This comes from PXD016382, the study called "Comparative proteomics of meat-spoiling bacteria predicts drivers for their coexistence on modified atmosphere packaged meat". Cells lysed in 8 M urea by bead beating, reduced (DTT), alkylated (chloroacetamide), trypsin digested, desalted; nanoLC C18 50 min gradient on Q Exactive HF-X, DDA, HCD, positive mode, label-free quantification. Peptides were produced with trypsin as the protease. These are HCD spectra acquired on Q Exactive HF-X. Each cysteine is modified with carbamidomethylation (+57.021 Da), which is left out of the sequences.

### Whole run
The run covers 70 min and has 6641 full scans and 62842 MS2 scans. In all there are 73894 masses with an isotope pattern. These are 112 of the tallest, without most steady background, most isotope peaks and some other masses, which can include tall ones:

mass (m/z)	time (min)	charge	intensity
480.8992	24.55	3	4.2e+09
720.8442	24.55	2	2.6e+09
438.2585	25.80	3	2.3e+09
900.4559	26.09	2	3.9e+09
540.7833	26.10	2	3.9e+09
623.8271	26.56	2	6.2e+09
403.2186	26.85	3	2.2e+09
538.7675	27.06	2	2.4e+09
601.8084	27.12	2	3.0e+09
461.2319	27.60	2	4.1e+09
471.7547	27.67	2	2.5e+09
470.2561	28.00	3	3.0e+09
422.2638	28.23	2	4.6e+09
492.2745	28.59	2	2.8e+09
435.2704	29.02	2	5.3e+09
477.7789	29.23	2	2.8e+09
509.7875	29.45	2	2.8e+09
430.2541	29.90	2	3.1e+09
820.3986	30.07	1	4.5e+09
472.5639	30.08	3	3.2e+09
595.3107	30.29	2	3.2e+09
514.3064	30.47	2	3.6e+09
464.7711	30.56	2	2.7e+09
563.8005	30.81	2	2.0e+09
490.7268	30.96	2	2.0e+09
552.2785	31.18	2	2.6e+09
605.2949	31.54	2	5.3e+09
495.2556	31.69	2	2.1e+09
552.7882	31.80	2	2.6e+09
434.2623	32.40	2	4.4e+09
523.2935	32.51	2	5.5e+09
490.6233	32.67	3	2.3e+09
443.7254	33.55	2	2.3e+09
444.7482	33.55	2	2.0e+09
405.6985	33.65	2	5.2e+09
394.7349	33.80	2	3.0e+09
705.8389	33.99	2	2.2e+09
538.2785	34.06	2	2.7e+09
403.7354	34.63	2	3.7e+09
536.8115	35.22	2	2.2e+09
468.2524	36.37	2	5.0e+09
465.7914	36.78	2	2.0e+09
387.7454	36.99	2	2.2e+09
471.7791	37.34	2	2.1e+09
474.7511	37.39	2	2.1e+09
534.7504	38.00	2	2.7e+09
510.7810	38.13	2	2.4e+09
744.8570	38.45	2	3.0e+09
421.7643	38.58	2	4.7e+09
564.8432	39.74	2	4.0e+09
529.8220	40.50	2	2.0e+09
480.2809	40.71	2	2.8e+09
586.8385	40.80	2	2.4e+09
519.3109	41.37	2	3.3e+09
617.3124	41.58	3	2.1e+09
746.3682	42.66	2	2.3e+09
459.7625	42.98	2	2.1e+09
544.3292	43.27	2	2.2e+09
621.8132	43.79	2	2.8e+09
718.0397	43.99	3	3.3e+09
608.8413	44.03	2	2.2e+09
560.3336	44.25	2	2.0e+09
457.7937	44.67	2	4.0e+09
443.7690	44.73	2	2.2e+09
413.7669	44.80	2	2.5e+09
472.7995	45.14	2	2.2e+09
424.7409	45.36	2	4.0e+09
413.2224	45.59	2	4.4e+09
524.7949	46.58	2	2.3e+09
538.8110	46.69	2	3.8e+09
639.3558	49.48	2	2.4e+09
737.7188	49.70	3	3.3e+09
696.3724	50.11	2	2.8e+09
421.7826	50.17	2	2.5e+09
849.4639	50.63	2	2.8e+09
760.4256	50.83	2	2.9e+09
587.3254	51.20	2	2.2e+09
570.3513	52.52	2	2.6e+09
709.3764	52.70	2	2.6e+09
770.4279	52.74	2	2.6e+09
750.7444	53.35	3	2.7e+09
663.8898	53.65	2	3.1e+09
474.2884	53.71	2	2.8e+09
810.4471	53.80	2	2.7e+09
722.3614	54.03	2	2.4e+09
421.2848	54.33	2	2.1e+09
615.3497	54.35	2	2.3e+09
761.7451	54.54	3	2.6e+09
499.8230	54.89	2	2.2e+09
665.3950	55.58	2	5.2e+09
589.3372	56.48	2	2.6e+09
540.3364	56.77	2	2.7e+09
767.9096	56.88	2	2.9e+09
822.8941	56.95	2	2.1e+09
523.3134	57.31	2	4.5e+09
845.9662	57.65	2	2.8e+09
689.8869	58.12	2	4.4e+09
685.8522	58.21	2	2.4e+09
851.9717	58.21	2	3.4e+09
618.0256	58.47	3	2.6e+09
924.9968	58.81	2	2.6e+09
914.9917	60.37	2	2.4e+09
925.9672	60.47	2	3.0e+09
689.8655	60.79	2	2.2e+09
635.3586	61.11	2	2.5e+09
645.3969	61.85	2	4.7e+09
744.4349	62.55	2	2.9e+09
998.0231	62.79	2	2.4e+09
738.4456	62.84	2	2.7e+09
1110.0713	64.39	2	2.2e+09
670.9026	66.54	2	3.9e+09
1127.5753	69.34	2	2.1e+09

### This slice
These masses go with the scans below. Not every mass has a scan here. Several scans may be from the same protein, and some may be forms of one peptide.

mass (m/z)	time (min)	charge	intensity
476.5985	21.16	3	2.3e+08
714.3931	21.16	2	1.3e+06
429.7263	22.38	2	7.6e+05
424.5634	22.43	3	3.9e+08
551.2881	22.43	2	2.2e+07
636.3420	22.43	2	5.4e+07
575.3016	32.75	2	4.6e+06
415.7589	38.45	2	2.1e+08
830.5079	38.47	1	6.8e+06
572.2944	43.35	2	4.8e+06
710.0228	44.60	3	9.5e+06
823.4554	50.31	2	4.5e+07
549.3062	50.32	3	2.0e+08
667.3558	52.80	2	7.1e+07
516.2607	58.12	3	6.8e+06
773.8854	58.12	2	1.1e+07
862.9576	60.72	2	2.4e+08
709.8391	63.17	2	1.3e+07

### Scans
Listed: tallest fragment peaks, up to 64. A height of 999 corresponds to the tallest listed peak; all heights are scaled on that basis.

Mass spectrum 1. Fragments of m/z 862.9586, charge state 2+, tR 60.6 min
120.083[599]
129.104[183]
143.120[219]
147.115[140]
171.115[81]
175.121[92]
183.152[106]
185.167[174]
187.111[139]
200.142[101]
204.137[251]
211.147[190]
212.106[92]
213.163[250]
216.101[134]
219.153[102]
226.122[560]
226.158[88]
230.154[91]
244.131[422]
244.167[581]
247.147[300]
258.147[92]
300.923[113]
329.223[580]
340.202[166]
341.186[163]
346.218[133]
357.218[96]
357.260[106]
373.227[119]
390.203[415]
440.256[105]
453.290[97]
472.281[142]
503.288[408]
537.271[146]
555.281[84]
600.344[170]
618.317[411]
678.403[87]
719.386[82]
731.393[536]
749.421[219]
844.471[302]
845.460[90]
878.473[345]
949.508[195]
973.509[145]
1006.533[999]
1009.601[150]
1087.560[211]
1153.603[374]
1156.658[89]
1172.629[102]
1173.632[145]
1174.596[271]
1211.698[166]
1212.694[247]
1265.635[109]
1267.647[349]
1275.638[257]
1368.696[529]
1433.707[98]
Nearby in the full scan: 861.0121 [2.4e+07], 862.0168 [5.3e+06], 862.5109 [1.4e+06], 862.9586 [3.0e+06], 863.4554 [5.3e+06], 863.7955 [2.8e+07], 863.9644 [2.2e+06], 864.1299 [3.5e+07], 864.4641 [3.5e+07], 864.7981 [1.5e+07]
Annotation: y(1) (147.115), y(2) (204.137), y(4) (390.203), y(5) (503.288), y(6) (618.317), y(8) (878.473), y(9) (949.508), y(10) (1006.533), y(11) (1153.603), y(12) (1267.647), y(13) (1368.696), b(2) (187.111), b(3) (244.131), b(4) (357.218), b(7) (719.386), y(1)-H2O (129.104), b(3)-H2O (226.122), b(5)-H2O (440.256), b(6)-NH3 (555.281), a(4) (329.223), internal GI-CO (143.120), internal GI (171.115), internal TN (216.101), internal SGI (258.147), imm F (120.083)
Proposed peptide: VSGITNFGAFIDLGEGK [secure, 99%]
Further peaks fit a co-eluting peptide: IPNKPQLAFFSATSNELMQDLPK, charge 3, m/z 863.79; its peaks: b(2) (211.147), y(2) (244.167), b(4) (453.290), y(4) (472.281), y(5) (600.344), b(6) (678.403), y(7) (844.471), y(8) (973.509), b(9) (1009.601), y(9) (1087.560), y(10) (1174.596), y(11) (1275.638), y(13) (1433.707)

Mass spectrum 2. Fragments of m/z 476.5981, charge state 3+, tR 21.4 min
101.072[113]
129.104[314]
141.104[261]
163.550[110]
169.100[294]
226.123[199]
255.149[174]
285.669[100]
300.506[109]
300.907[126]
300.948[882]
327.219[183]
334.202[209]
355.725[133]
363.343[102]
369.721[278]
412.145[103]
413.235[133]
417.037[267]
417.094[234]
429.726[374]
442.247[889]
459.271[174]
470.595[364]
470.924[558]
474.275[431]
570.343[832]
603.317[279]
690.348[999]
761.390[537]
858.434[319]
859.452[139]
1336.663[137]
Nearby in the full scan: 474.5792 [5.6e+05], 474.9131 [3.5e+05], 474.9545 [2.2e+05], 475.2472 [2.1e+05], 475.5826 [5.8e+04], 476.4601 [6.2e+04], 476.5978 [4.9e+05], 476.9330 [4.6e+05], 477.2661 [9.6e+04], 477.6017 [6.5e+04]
Annotation: y(4) (474.275), y(5) (603.317), y(6) (690.348), y(7) (761.390), y(8) (858.434), y(8)(2+) (429.726), b(3) (327.219), b(4) (442.247), b(5) (570.343), b(6)(2+) (334.202), b(7)(2+) (369.721), b(8)(2+) (413.235), y(2)-NH3 (255.149), precursor-H2O(3+) (470.595), precursor-NH3(3+) (470.924), internal PA-CO (141.104), internal PA (169.100)
Proposed peptide: RAVDKPASETTPR [secure, 99%]

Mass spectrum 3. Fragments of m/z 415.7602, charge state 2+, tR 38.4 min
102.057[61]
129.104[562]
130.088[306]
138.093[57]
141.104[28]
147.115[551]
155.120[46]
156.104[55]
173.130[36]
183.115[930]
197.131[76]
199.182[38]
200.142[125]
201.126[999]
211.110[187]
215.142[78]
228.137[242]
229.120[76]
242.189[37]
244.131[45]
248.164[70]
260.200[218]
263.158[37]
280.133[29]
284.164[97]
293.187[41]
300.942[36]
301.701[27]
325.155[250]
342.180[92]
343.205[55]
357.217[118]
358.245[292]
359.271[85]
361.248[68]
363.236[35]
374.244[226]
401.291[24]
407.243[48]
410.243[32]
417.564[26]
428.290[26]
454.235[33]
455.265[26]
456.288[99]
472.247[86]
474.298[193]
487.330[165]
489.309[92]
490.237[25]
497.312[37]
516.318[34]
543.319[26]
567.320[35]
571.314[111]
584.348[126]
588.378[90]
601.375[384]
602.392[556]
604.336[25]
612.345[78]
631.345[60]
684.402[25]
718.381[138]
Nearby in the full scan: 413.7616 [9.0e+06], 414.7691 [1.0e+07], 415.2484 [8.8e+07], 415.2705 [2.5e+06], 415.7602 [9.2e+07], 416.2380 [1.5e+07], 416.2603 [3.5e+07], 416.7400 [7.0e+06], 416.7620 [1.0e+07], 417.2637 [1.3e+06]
Annotation: y(1) (147.115), y(2) (260.200), y(3) (359.271), y(4) (474.298), y(5) (602.392), y(5)(2+) (301.701), y(6)(2+) (358.245), b(2) (229.120), b(3) (357.217), b(4) (472.247), b(5) (571.314), b(6) (684.402), y(1)-H2O (129.104), y(1)-NH3 (130.088), y(2)-H2O (242.189), y(4)-H2O (456.288), y(5)-NH3(2+) (293.187), b(2)-H2O (211.110), b(4)-H2O (454.235), a(2) (201.126), a(5) (543.319), precursor-NH3(2+) (407.243), internal KD (244.131), internal KDV (343.205)
Proposed peptide: DIKDVLK [secure, 99%]
Further peaks fit a co-eluting peptide: ISDDIIR, charge 2, m/z 416.24; its peaks: y(3) (401.291), y(4) (516.318), y(5) (631.345), y(6) (718.381)

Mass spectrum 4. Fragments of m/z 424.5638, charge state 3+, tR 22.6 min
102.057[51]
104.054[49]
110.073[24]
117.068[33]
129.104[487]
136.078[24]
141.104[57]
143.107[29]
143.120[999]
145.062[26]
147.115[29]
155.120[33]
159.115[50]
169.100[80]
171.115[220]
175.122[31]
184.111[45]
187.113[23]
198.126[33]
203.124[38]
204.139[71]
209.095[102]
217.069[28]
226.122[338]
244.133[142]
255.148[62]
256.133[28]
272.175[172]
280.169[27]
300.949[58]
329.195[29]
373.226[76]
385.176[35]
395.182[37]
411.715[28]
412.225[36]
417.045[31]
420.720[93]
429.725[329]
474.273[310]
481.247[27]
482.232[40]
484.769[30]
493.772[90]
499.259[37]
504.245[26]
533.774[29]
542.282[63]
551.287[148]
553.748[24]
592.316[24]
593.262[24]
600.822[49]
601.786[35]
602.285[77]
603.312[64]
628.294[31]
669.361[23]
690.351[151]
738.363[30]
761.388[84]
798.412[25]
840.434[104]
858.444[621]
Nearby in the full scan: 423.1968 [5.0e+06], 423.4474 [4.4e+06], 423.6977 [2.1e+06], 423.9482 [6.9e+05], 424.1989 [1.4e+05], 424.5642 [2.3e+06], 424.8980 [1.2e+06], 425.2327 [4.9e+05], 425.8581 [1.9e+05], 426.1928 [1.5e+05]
Against scan 2, the neutral mass is about 156.10 Da lighter. Recurring here: that scan's y(4), y(5), y(6), y(7), y(8) and y(8)(2+). Shifted by that mass: that scan's b(3) to 171.115 (b(2) here).
Annotation: y(1) (175.122), y(2) (272.175), y(3) (373.226), y(3)(2+) (187.113), y(4) (474.273), y(5) (603.312), y(6) (690.351), y(7) (761.388), y(8) (858.444), y(8)(2+) (429.725), y(9)(2+) (493.772), y(10)(2+) (551.287), y(11)(2+) (600.822), b(2) (171.115), b(7) (669.361), b(8) (798.412), y(2)-NH3 (255.148), y(8)-H2O (840.434), y(8)-H2O(2+) (420.720), y(9)-H2O(2+) (484.769), y(10)-H2O(2+) (542.282), y(11)-NH3(2+) (592.316), a(2) (143.120), internal PA-CO (141.104), internal PA (169.100), internal DK (244.133), internal PAS (256.133), internal PASE (385.176), internal DKPA (412.225), imm E (102.057)
Proposed peptide: AVDKPASETTPR [secure, 99%]

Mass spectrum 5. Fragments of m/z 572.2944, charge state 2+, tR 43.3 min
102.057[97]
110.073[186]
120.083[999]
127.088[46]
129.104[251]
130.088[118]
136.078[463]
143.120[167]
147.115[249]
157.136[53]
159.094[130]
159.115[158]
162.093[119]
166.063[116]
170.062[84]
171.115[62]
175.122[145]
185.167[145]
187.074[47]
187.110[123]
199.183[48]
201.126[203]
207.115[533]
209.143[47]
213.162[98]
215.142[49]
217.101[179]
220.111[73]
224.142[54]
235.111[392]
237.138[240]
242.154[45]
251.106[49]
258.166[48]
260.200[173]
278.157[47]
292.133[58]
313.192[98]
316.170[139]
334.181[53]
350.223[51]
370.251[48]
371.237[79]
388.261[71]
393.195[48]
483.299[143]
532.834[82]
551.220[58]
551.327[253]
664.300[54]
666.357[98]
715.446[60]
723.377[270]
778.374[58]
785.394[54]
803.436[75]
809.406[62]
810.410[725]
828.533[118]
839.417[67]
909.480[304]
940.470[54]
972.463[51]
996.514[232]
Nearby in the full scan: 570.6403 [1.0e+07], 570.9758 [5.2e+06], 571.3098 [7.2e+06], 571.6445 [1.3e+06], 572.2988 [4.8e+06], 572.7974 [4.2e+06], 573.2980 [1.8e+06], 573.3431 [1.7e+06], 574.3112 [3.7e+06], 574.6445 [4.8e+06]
Annotation: nothing assigned
Proposed peptide: none found

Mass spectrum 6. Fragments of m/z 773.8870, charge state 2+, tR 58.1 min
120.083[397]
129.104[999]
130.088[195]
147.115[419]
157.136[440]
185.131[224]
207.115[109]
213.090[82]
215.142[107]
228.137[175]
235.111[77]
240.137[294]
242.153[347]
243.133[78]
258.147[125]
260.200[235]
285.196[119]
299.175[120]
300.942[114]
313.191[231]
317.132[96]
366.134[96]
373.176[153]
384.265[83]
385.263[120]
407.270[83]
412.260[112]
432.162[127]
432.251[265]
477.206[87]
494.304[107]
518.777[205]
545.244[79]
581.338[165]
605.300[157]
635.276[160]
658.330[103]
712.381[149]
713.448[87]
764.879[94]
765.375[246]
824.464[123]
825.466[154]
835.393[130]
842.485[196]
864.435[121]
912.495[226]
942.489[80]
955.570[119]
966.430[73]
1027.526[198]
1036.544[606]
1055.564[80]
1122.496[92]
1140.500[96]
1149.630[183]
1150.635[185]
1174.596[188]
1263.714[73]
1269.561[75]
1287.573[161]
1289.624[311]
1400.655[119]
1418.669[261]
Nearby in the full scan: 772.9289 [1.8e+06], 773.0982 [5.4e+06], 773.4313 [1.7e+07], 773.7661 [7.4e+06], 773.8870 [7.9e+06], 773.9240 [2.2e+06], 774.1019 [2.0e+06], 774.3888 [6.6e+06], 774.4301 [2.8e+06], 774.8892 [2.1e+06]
Annotation: y(1) (147.115), y(2) (260.200), y(3) (407.270), y(4) (494.304), y(5) (581.338), y(6) (712.381), y(7) (825.466), y(8) (912.495), y(9) (1027.526), y(10) (1174.596), y(11) (1289.624), y(12) (1418.669), b(2) (258.147), b(3) (373.176), b(5) (635.276), b(7) (835.393), b(8) (966.430), b(10) (1140.500), b(11) (1287.573), b(12) (1400.655), y(1)-H2O (129.104), y(1)-NH3 (130.088), b(2)-H2O (240.137), b(10)-H2O (1122.496), b(11)-H2O (1269.561), precursor-H2O(2+) (764.879), precursor-NH3(2+) (765.375), internal SF-CO (207.115), internal SF (235.111), imm F (120.083)
Proposed peptide: KEDFDSLMSSFIK [secure, 99%]
Further peaks fit a co-eluting peptide: ALGAVVCGVDLIIPDYTKPSTK, charge 3, m/z 773.10; its peaks: b(2) (185.131), b(3) (242.153), b(4) (313.191), b(5) (412.260), y(4) (432.251), y(7) (824.464), b(10) (942.489), y(9) (1036.544), b(11) (1055.564), y(10) (1149.630)

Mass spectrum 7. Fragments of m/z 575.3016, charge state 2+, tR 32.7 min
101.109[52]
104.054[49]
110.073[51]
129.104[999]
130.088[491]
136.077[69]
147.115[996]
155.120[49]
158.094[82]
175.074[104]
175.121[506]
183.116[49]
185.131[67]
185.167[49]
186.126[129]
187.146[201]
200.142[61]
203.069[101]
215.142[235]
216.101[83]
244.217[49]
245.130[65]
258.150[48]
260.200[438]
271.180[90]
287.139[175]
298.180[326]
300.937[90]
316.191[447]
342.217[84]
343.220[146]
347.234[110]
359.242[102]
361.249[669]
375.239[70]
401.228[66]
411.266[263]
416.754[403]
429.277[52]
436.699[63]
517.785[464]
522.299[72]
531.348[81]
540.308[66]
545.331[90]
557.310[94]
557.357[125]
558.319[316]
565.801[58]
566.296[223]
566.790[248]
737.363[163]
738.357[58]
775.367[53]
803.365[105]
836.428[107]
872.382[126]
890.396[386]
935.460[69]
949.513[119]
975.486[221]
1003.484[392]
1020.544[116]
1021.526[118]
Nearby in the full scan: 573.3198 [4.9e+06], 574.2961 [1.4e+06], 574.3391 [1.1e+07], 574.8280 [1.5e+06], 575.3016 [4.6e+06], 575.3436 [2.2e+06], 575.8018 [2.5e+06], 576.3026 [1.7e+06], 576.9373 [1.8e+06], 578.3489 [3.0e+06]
Annotation: y(1) (147.115), y(2) (260.200), y(3) (347.234), y(6)(2+) (359.242), y(7)(2+) (416.754), y(9)(2+) (517.785), b(2) (203.069), b(7) (803.365), b(8) (890.396), b(9) (1003.484), y(1)-H2O (129.104), y(1)-NH3 (130.088), b(8)-H2O (872.382), b(8)-H2O(2+) (436.699), a(2) (175.074), a(7) (775.367), a(9) (975.486), precursor-H2O(2+) (566.296), precursor-NH3(2+) (566.790), imm K (101.109)
Proposed peptide: DSDDRLTSLK [secure, 99%]

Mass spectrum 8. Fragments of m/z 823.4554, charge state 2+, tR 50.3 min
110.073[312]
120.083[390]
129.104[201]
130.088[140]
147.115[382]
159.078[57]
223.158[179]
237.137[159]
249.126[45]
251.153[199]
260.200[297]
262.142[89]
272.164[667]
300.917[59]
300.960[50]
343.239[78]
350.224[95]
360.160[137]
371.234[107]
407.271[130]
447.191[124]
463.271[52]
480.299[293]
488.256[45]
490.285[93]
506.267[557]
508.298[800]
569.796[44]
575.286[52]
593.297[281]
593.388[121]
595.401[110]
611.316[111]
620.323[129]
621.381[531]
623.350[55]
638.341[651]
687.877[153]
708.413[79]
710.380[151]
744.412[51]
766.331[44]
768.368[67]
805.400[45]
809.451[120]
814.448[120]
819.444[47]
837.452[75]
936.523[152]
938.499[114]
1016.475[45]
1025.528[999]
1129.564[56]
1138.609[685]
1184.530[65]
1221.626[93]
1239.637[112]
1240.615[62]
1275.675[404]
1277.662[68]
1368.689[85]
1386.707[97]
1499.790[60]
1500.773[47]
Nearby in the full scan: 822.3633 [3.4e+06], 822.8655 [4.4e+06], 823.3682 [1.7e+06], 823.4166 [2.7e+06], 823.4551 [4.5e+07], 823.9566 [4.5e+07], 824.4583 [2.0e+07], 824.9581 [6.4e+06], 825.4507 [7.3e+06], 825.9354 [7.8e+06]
Annotation: y(1) (147.115), y(2) (260.200), y(3) (407.271), y(5) (623.350), y(6) (710.380), y(7) (809.451), y(8) (938.499), y(9) (1025.528), y(10) (1138.609), y(11) (1275.675), y(11)(2+) (638.341), y(12)(2+) (687.877), y(13)(2+) (744.412), b(2) (159.078), b(3) (272.164), b(4) (371.234), b(5) (508.298), b(6) (621.381), b(7) (708.413), b(8) (837.452), b(9) (936.523), b(11)(2+) (569.796), b(12) (1239.637), b(12)(2+) (620.323), b(13) (1386.707), b(14) (1499.790), y(1)-H2O (129.104), y(1)-NH3 (130.088), b(5)-H2O (490.285), b(8)-H2O (819.444), b(12)-H2O (1221.626), b(12)-H2O(2+) (611.316), b(13)-H2O (1368.689), a(4) (343.239), a(5) (480.299), a(6) (593.388), precursor-H2O(2+) (814.448), internal HI-CO (223.158), internal VH (237.137), internal TF (249.126), internal HI (251.153), internal LVH (350.224), imm H (110.073), imm F (120.083)
Proposed peptide: TGLVHISEVSDTFIK [secure, 99%]

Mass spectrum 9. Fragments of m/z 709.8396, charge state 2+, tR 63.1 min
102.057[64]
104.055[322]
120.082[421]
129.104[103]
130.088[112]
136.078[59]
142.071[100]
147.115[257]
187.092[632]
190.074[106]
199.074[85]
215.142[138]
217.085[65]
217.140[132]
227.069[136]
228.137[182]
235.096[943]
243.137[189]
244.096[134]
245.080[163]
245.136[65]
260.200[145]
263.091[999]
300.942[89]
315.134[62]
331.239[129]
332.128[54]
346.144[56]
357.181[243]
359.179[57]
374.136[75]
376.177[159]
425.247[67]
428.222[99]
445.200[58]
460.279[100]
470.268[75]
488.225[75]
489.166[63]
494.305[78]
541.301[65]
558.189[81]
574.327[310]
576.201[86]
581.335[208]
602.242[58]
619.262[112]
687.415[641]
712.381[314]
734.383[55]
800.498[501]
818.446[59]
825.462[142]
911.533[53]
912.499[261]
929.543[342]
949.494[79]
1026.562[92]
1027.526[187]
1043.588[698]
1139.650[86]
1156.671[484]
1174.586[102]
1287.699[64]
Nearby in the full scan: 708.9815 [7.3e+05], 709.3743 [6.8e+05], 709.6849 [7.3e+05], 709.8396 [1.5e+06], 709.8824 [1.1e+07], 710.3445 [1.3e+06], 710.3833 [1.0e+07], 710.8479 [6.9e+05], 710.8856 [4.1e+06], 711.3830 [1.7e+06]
Relative to scan 6, this peptide measures about 128.09 Da lighter. Shared peaks include that scan's y(2), y(4), y(5), y(6), y(7), y(8), y(9) and y(10). Shifted by that mass: that scan's b(3) to 245.080 (b(2) here).
Annotation: y(1) (147.115), y(2) (260.200), y(4) (494.305), y(5) (581.335), y(6) (712.381), y(7) (825.462), y(8) (912.499), y(9) (1027.526), y(10) (1174.586), b(2) (245.080), y(1)-H2O (129.104), y(1)-NH3 (130.088), b(2)-H2O (227.069), b(3)-H2O (374.136), b(4)-H2O (489.166), b(5)-H2O (576.201), a(1) (102.057), a(2) (217.085), imm M (104.055), imm F (120.082)
Proposed peptide: EDFDSLMSSFIK [secure, 99%]
Further peaks fit a co-eluting peptide: MMLNEILNEALK, charge 2, m/z 709.88; its peaks: b(2) (263.091), y(3) (331.239), b(3) (376.177), y(4) (460.279), y(5) (574.327), b(5) (619.262), y(6) (687.415), y(7) (800.498), y(8) (929.543), y(9) (1043.588), y(10) (1156.671)

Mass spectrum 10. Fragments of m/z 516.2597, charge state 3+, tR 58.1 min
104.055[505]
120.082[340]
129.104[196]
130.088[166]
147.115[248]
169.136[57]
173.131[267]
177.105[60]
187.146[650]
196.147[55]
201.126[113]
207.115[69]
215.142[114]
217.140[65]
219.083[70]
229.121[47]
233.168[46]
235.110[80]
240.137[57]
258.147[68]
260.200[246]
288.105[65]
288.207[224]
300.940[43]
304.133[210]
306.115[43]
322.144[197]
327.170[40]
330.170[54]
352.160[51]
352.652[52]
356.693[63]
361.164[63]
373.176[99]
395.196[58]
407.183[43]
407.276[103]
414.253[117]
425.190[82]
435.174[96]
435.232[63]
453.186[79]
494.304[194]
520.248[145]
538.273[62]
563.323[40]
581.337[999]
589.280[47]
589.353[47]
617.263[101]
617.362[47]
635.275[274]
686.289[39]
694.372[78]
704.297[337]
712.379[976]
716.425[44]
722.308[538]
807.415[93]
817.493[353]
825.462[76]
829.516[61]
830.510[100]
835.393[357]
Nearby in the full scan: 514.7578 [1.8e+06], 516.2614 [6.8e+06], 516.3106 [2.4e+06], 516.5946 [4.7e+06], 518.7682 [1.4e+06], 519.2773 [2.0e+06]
The same neutral mass as scan 6, in a different charge state and at about the same time. Shared peaks include that scan's b(5), b(7), y(1), y(2), y(4), y(5), y(6) and y(7).
Annotation: y(1) (147.115), y(2) (260.200), y(4) (494.304), y(5) (581.337), y(6) (712.379), y(6)(2+) (356.693), y(7) (825.462), b(2) (258.147), b(3) (373.176), b(4) (520.248), b(5) (635.275), b(6) (722.308), b(7) (835.393), y(1)-H2O (129.104), y(1)-NH3 (130.088), y(5)-H2O (563.323), y(6)-H2O (694.372), b(2)-H2O (240.137), b(5)-H2O (617.263), b(6)-H2O (704.297), b(6)-H2O(2+) (352.652), internal SL-CO (173.131), internal SL (201.126), internal SF-CO (207.115), internal MS (219.083), internal SF (235.110), internal MSS-H2O (288.105), internal SSF-H2O (304.133), internal MSS (306.115), internal SSF (322.144), internal SSFI (435.232), internal MSSF (453.186), imm M (104.055), imm F (120.082)
Proposed peptide: KEDFDSLMSSFIK [secure, 99%]

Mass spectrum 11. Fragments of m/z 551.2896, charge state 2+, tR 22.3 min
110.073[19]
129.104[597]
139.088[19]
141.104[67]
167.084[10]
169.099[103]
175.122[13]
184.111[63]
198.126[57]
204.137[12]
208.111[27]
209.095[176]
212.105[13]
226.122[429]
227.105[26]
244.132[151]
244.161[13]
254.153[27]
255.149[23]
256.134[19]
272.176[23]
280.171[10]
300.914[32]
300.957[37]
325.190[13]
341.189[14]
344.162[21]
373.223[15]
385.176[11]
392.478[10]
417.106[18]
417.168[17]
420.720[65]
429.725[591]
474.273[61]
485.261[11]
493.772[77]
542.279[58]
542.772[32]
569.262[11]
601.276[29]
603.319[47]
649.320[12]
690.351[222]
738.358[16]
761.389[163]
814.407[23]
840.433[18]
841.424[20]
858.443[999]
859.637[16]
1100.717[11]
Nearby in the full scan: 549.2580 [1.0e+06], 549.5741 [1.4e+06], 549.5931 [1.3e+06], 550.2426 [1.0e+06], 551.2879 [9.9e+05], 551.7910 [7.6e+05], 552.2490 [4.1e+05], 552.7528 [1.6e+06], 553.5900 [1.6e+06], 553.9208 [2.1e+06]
Against scan 4, the neutral mass is about 170.10 Da lighter. The two peak together, so the shorter may have broken off the longer in the ion source. Shared peaks include that scan's y(3), y(4), y(5), y(6), y(7), y(8), y(8)(2+) and y(9)(2+).
Annotation: y(1) (175.122), y(2) (272.176), y(3) (373.223), y(4) (474.273), y(5) (603.319), y(6) (690.351), y(7) (761.389), y(8) (858.443), y(8)(2+) (429.725), y(9)(2+) (493.772), b(2) (244.132), b(3) (341.189), y(2)-NH3 (255.149), y(8)-H2O (840.433), y(8)-NH3 (841.424), y(8)-H2O(2+) (420.720), y(9)-NH3(2+) (485.261), b(2)-H2O (226.122), b(2)-NH3 (227.105), precursor-H2O(2+) (542.279), precursor-NH3(2+) (542.772), internal PA-CO (141.104), internal PA (169.099), internal PAS (256.134), internal PASE (385.176)
Proposed peptide: DKPASETTPR [secure, 99%]

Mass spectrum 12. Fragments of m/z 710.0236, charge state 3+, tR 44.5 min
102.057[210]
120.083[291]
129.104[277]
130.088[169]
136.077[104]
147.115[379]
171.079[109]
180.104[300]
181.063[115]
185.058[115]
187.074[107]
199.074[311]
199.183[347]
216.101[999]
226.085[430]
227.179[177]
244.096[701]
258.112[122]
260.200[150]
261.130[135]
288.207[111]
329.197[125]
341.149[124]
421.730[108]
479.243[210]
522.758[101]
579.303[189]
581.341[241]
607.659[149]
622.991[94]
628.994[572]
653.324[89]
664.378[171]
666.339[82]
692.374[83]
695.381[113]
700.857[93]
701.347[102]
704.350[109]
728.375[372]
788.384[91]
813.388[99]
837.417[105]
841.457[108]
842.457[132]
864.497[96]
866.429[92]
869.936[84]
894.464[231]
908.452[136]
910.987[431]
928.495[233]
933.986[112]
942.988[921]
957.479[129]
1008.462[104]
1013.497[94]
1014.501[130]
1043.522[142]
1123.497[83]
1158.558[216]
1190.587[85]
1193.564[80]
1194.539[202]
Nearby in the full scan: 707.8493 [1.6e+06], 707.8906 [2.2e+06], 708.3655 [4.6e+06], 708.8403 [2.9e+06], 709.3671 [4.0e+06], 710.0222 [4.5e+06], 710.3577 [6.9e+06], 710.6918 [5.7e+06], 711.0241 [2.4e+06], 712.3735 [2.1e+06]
Relative to scan 6, the neutral mass is about 581.29 Da heavier. Shared peaks include scan 6's y(1), y(2) and y(5).
Annotation: y(1) (147.115), y(2) (260.200), y(5) (581.341), y(6) (728.375), y(7) (841.457), y(8) (928.495), y(9) (1043.522), y(10) (1190.587), y(15)(2+) (894.464), y(16)(2+) (942.988), y(16)(3+) (628.994), b(2) (244.096), b(3) (341.149), y(1)-H2O (129.104), y(1)-NH3 (130.088), y(6)-CH4SO (664.378), y(8)-CH4SO (864.497), y(14)-NH3(2+) (837.417), y(16)-CH4SO(2+) (910.987), y(16)-H2O(2+) (933.986), b(2)-H2O (226.085), a(2) (216.101), precursor-NH3(3+) (704.350), internal LM[+15.9949] (261.130), internal PPKKED (695.381), imm E (102.057), imm F (120.083)
Proposed peptide: NEPPKKEDFDSLM[+15.9949]SSFIK [secure, 99%]

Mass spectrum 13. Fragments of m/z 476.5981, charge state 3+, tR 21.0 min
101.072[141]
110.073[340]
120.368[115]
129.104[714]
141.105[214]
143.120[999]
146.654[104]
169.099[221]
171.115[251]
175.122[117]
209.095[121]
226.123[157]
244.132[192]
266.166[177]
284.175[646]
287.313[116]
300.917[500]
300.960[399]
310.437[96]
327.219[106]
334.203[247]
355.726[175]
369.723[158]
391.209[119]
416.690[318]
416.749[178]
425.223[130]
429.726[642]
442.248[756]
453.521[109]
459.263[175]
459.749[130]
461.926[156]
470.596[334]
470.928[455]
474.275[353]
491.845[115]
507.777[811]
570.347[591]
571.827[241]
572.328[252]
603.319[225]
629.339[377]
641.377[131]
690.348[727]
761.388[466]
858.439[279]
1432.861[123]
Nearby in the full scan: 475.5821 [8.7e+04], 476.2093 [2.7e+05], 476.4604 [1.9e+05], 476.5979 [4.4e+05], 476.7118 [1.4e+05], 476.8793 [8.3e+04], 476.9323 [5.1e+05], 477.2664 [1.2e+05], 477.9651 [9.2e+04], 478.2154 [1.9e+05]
The same precursor as scan 2 and at about the same time. Recurring here: scan 2's b(6)(2+), b(7)(2+), y(4), y(5), y(6), y(7), y(8) and y(8)(2+).
Annotation: y(1) (175.122), y(4) (474.275), y(5) (603.319), y(6) (690.348), y(7) (761.388), y(8) (858.439), y(8)(2+) (429.726), b(3) (327.219), b(4) (442.248), b(5) (570.347), b(6)(2+) (334.203), b(7)(2+) (369.723), b(4)-NH3 (425.223), precursor-H2O(3+) (470.596), precursor-NH3(3+) (470.928)
Proposed peptide: RAVDKPASETTPR [secure, 99%]

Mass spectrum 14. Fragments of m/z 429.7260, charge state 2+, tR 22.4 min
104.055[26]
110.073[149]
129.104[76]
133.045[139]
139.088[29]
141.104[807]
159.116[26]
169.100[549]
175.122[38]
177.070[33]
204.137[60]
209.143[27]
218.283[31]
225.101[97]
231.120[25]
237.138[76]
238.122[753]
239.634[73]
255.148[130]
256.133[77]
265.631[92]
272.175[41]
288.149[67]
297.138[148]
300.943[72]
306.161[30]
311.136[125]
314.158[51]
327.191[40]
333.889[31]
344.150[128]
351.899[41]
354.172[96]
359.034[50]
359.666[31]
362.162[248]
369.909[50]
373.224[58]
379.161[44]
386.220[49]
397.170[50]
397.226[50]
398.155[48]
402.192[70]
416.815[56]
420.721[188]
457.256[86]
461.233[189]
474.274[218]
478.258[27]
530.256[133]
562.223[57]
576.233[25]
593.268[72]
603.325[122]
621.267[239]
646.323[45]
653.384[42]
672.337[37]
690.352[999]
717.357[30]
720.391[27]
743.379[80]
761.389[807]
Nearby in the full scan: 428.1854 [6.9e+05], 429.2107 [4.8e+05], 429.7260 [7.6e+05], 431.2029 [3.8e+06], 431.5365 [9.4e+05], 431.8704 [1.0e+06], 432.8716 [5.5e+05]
Relative to scan 11, the neutral mass is about 243.13 Da lighter. Shared peaks include that scan's y(1), y(2), y(3), y(4), y(6) and y(7).
Annotation: y(1) (175.122), y(2) (272.175), y(3) (373.224), y(4) (474.274), y(6) (690.352), y(7) (761.389), b(2) (169.100), b(3) (256.133), y(2)-NH3 (255.148), y(6)-H2O (672.337), y(7)-H2O (743.379), b(3)-H2O (238.122), a(2) (141.104), precursor-H2O(2+) (420.721)
Proposed peptide: PASETTPR [secure, 99%]

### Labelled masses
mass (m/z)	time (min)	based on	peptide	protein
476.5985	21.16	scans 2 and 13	RAVDKPASETTPR	S1 domain-containing RNA-binding protein (A0AAW9JZX4)
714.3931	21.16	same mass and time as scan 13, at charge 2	RAVDKPASETTPR	S1 domain-containing RNA-binding protein (A0AAW9JZX4)
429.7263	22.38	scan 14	PASETTPR	S1 domain-containing RNA-binding protein (A0AAW9JZX4)
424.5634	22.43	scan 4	AVDKPASETTPR	S1 domain-containing RNA-binding protein (A0AAW9JZX4)
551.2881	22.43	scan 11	DKPASETTPR	S1 domain-containing RNA-binding protein (A0AAW9JZX4)
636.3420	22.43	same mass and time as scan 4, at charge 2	AVDKPASETTPR	S1 domain-containing RNA-binding protein (A0AAW9JZX4)
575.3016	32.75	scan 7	DSDDRLTSLK	S1 domain-containing RNA-binding protein (A0AAW9JZX4)
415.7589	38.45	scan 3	DIKDVLK	S1 domain-containing RNA-binding protein (A0AAW9JZX4)
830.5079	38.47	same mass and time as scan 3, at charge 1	DIKDVLK	S1 domain-containing RNA-binding protein (A0AAW9JZX4)
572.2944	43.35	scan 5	no label	-
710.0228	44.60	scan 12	NEPPKKEDFDSLM[+15.9949]SSFIK	S1 domain-containing RNA-binding protein (A0AAW9JZX4)
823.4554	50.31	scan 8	TGLVHISEVSDTFIK	S1 domain-containing RNA-binding protein (A0AAW9JZX4)
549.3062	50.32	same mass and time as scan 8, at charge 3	TGLVHISEVSDTFIK	S1 domain-containing RNA-binding protein (A0AAW9JZX4)
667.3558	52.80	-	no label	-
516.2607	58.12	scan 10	KEDFDSLMSSFIK	S1 domain-containing RNA-binding protein (A0AAW9JZX4)
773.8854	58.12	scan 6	KEDFDSLMSSFIK	S1 domain-containing RNA-binding protein (A0AAW9JZX4)
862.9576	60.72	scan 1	VSGITNFGAFIDLGEGK	S1 domain-containing RNA-binding protein (A0AAW9JZX4)
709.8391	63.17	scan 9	EDFDSLMSSFIK	S1 domain-containing RNA-binding protein (A0AAW9JZX4)

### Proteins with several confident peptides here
- Scans 1, 2, 3, 4, 6, 7, 8, 9, 10, 11, 12, 13 and 14: 11 peptides of S1 domain-containing RNA-binding protein (RAK27_04210, A0AAW9JZX4). These scans cover residues 13-51, 75-87 and 125-152 of its 167 residues.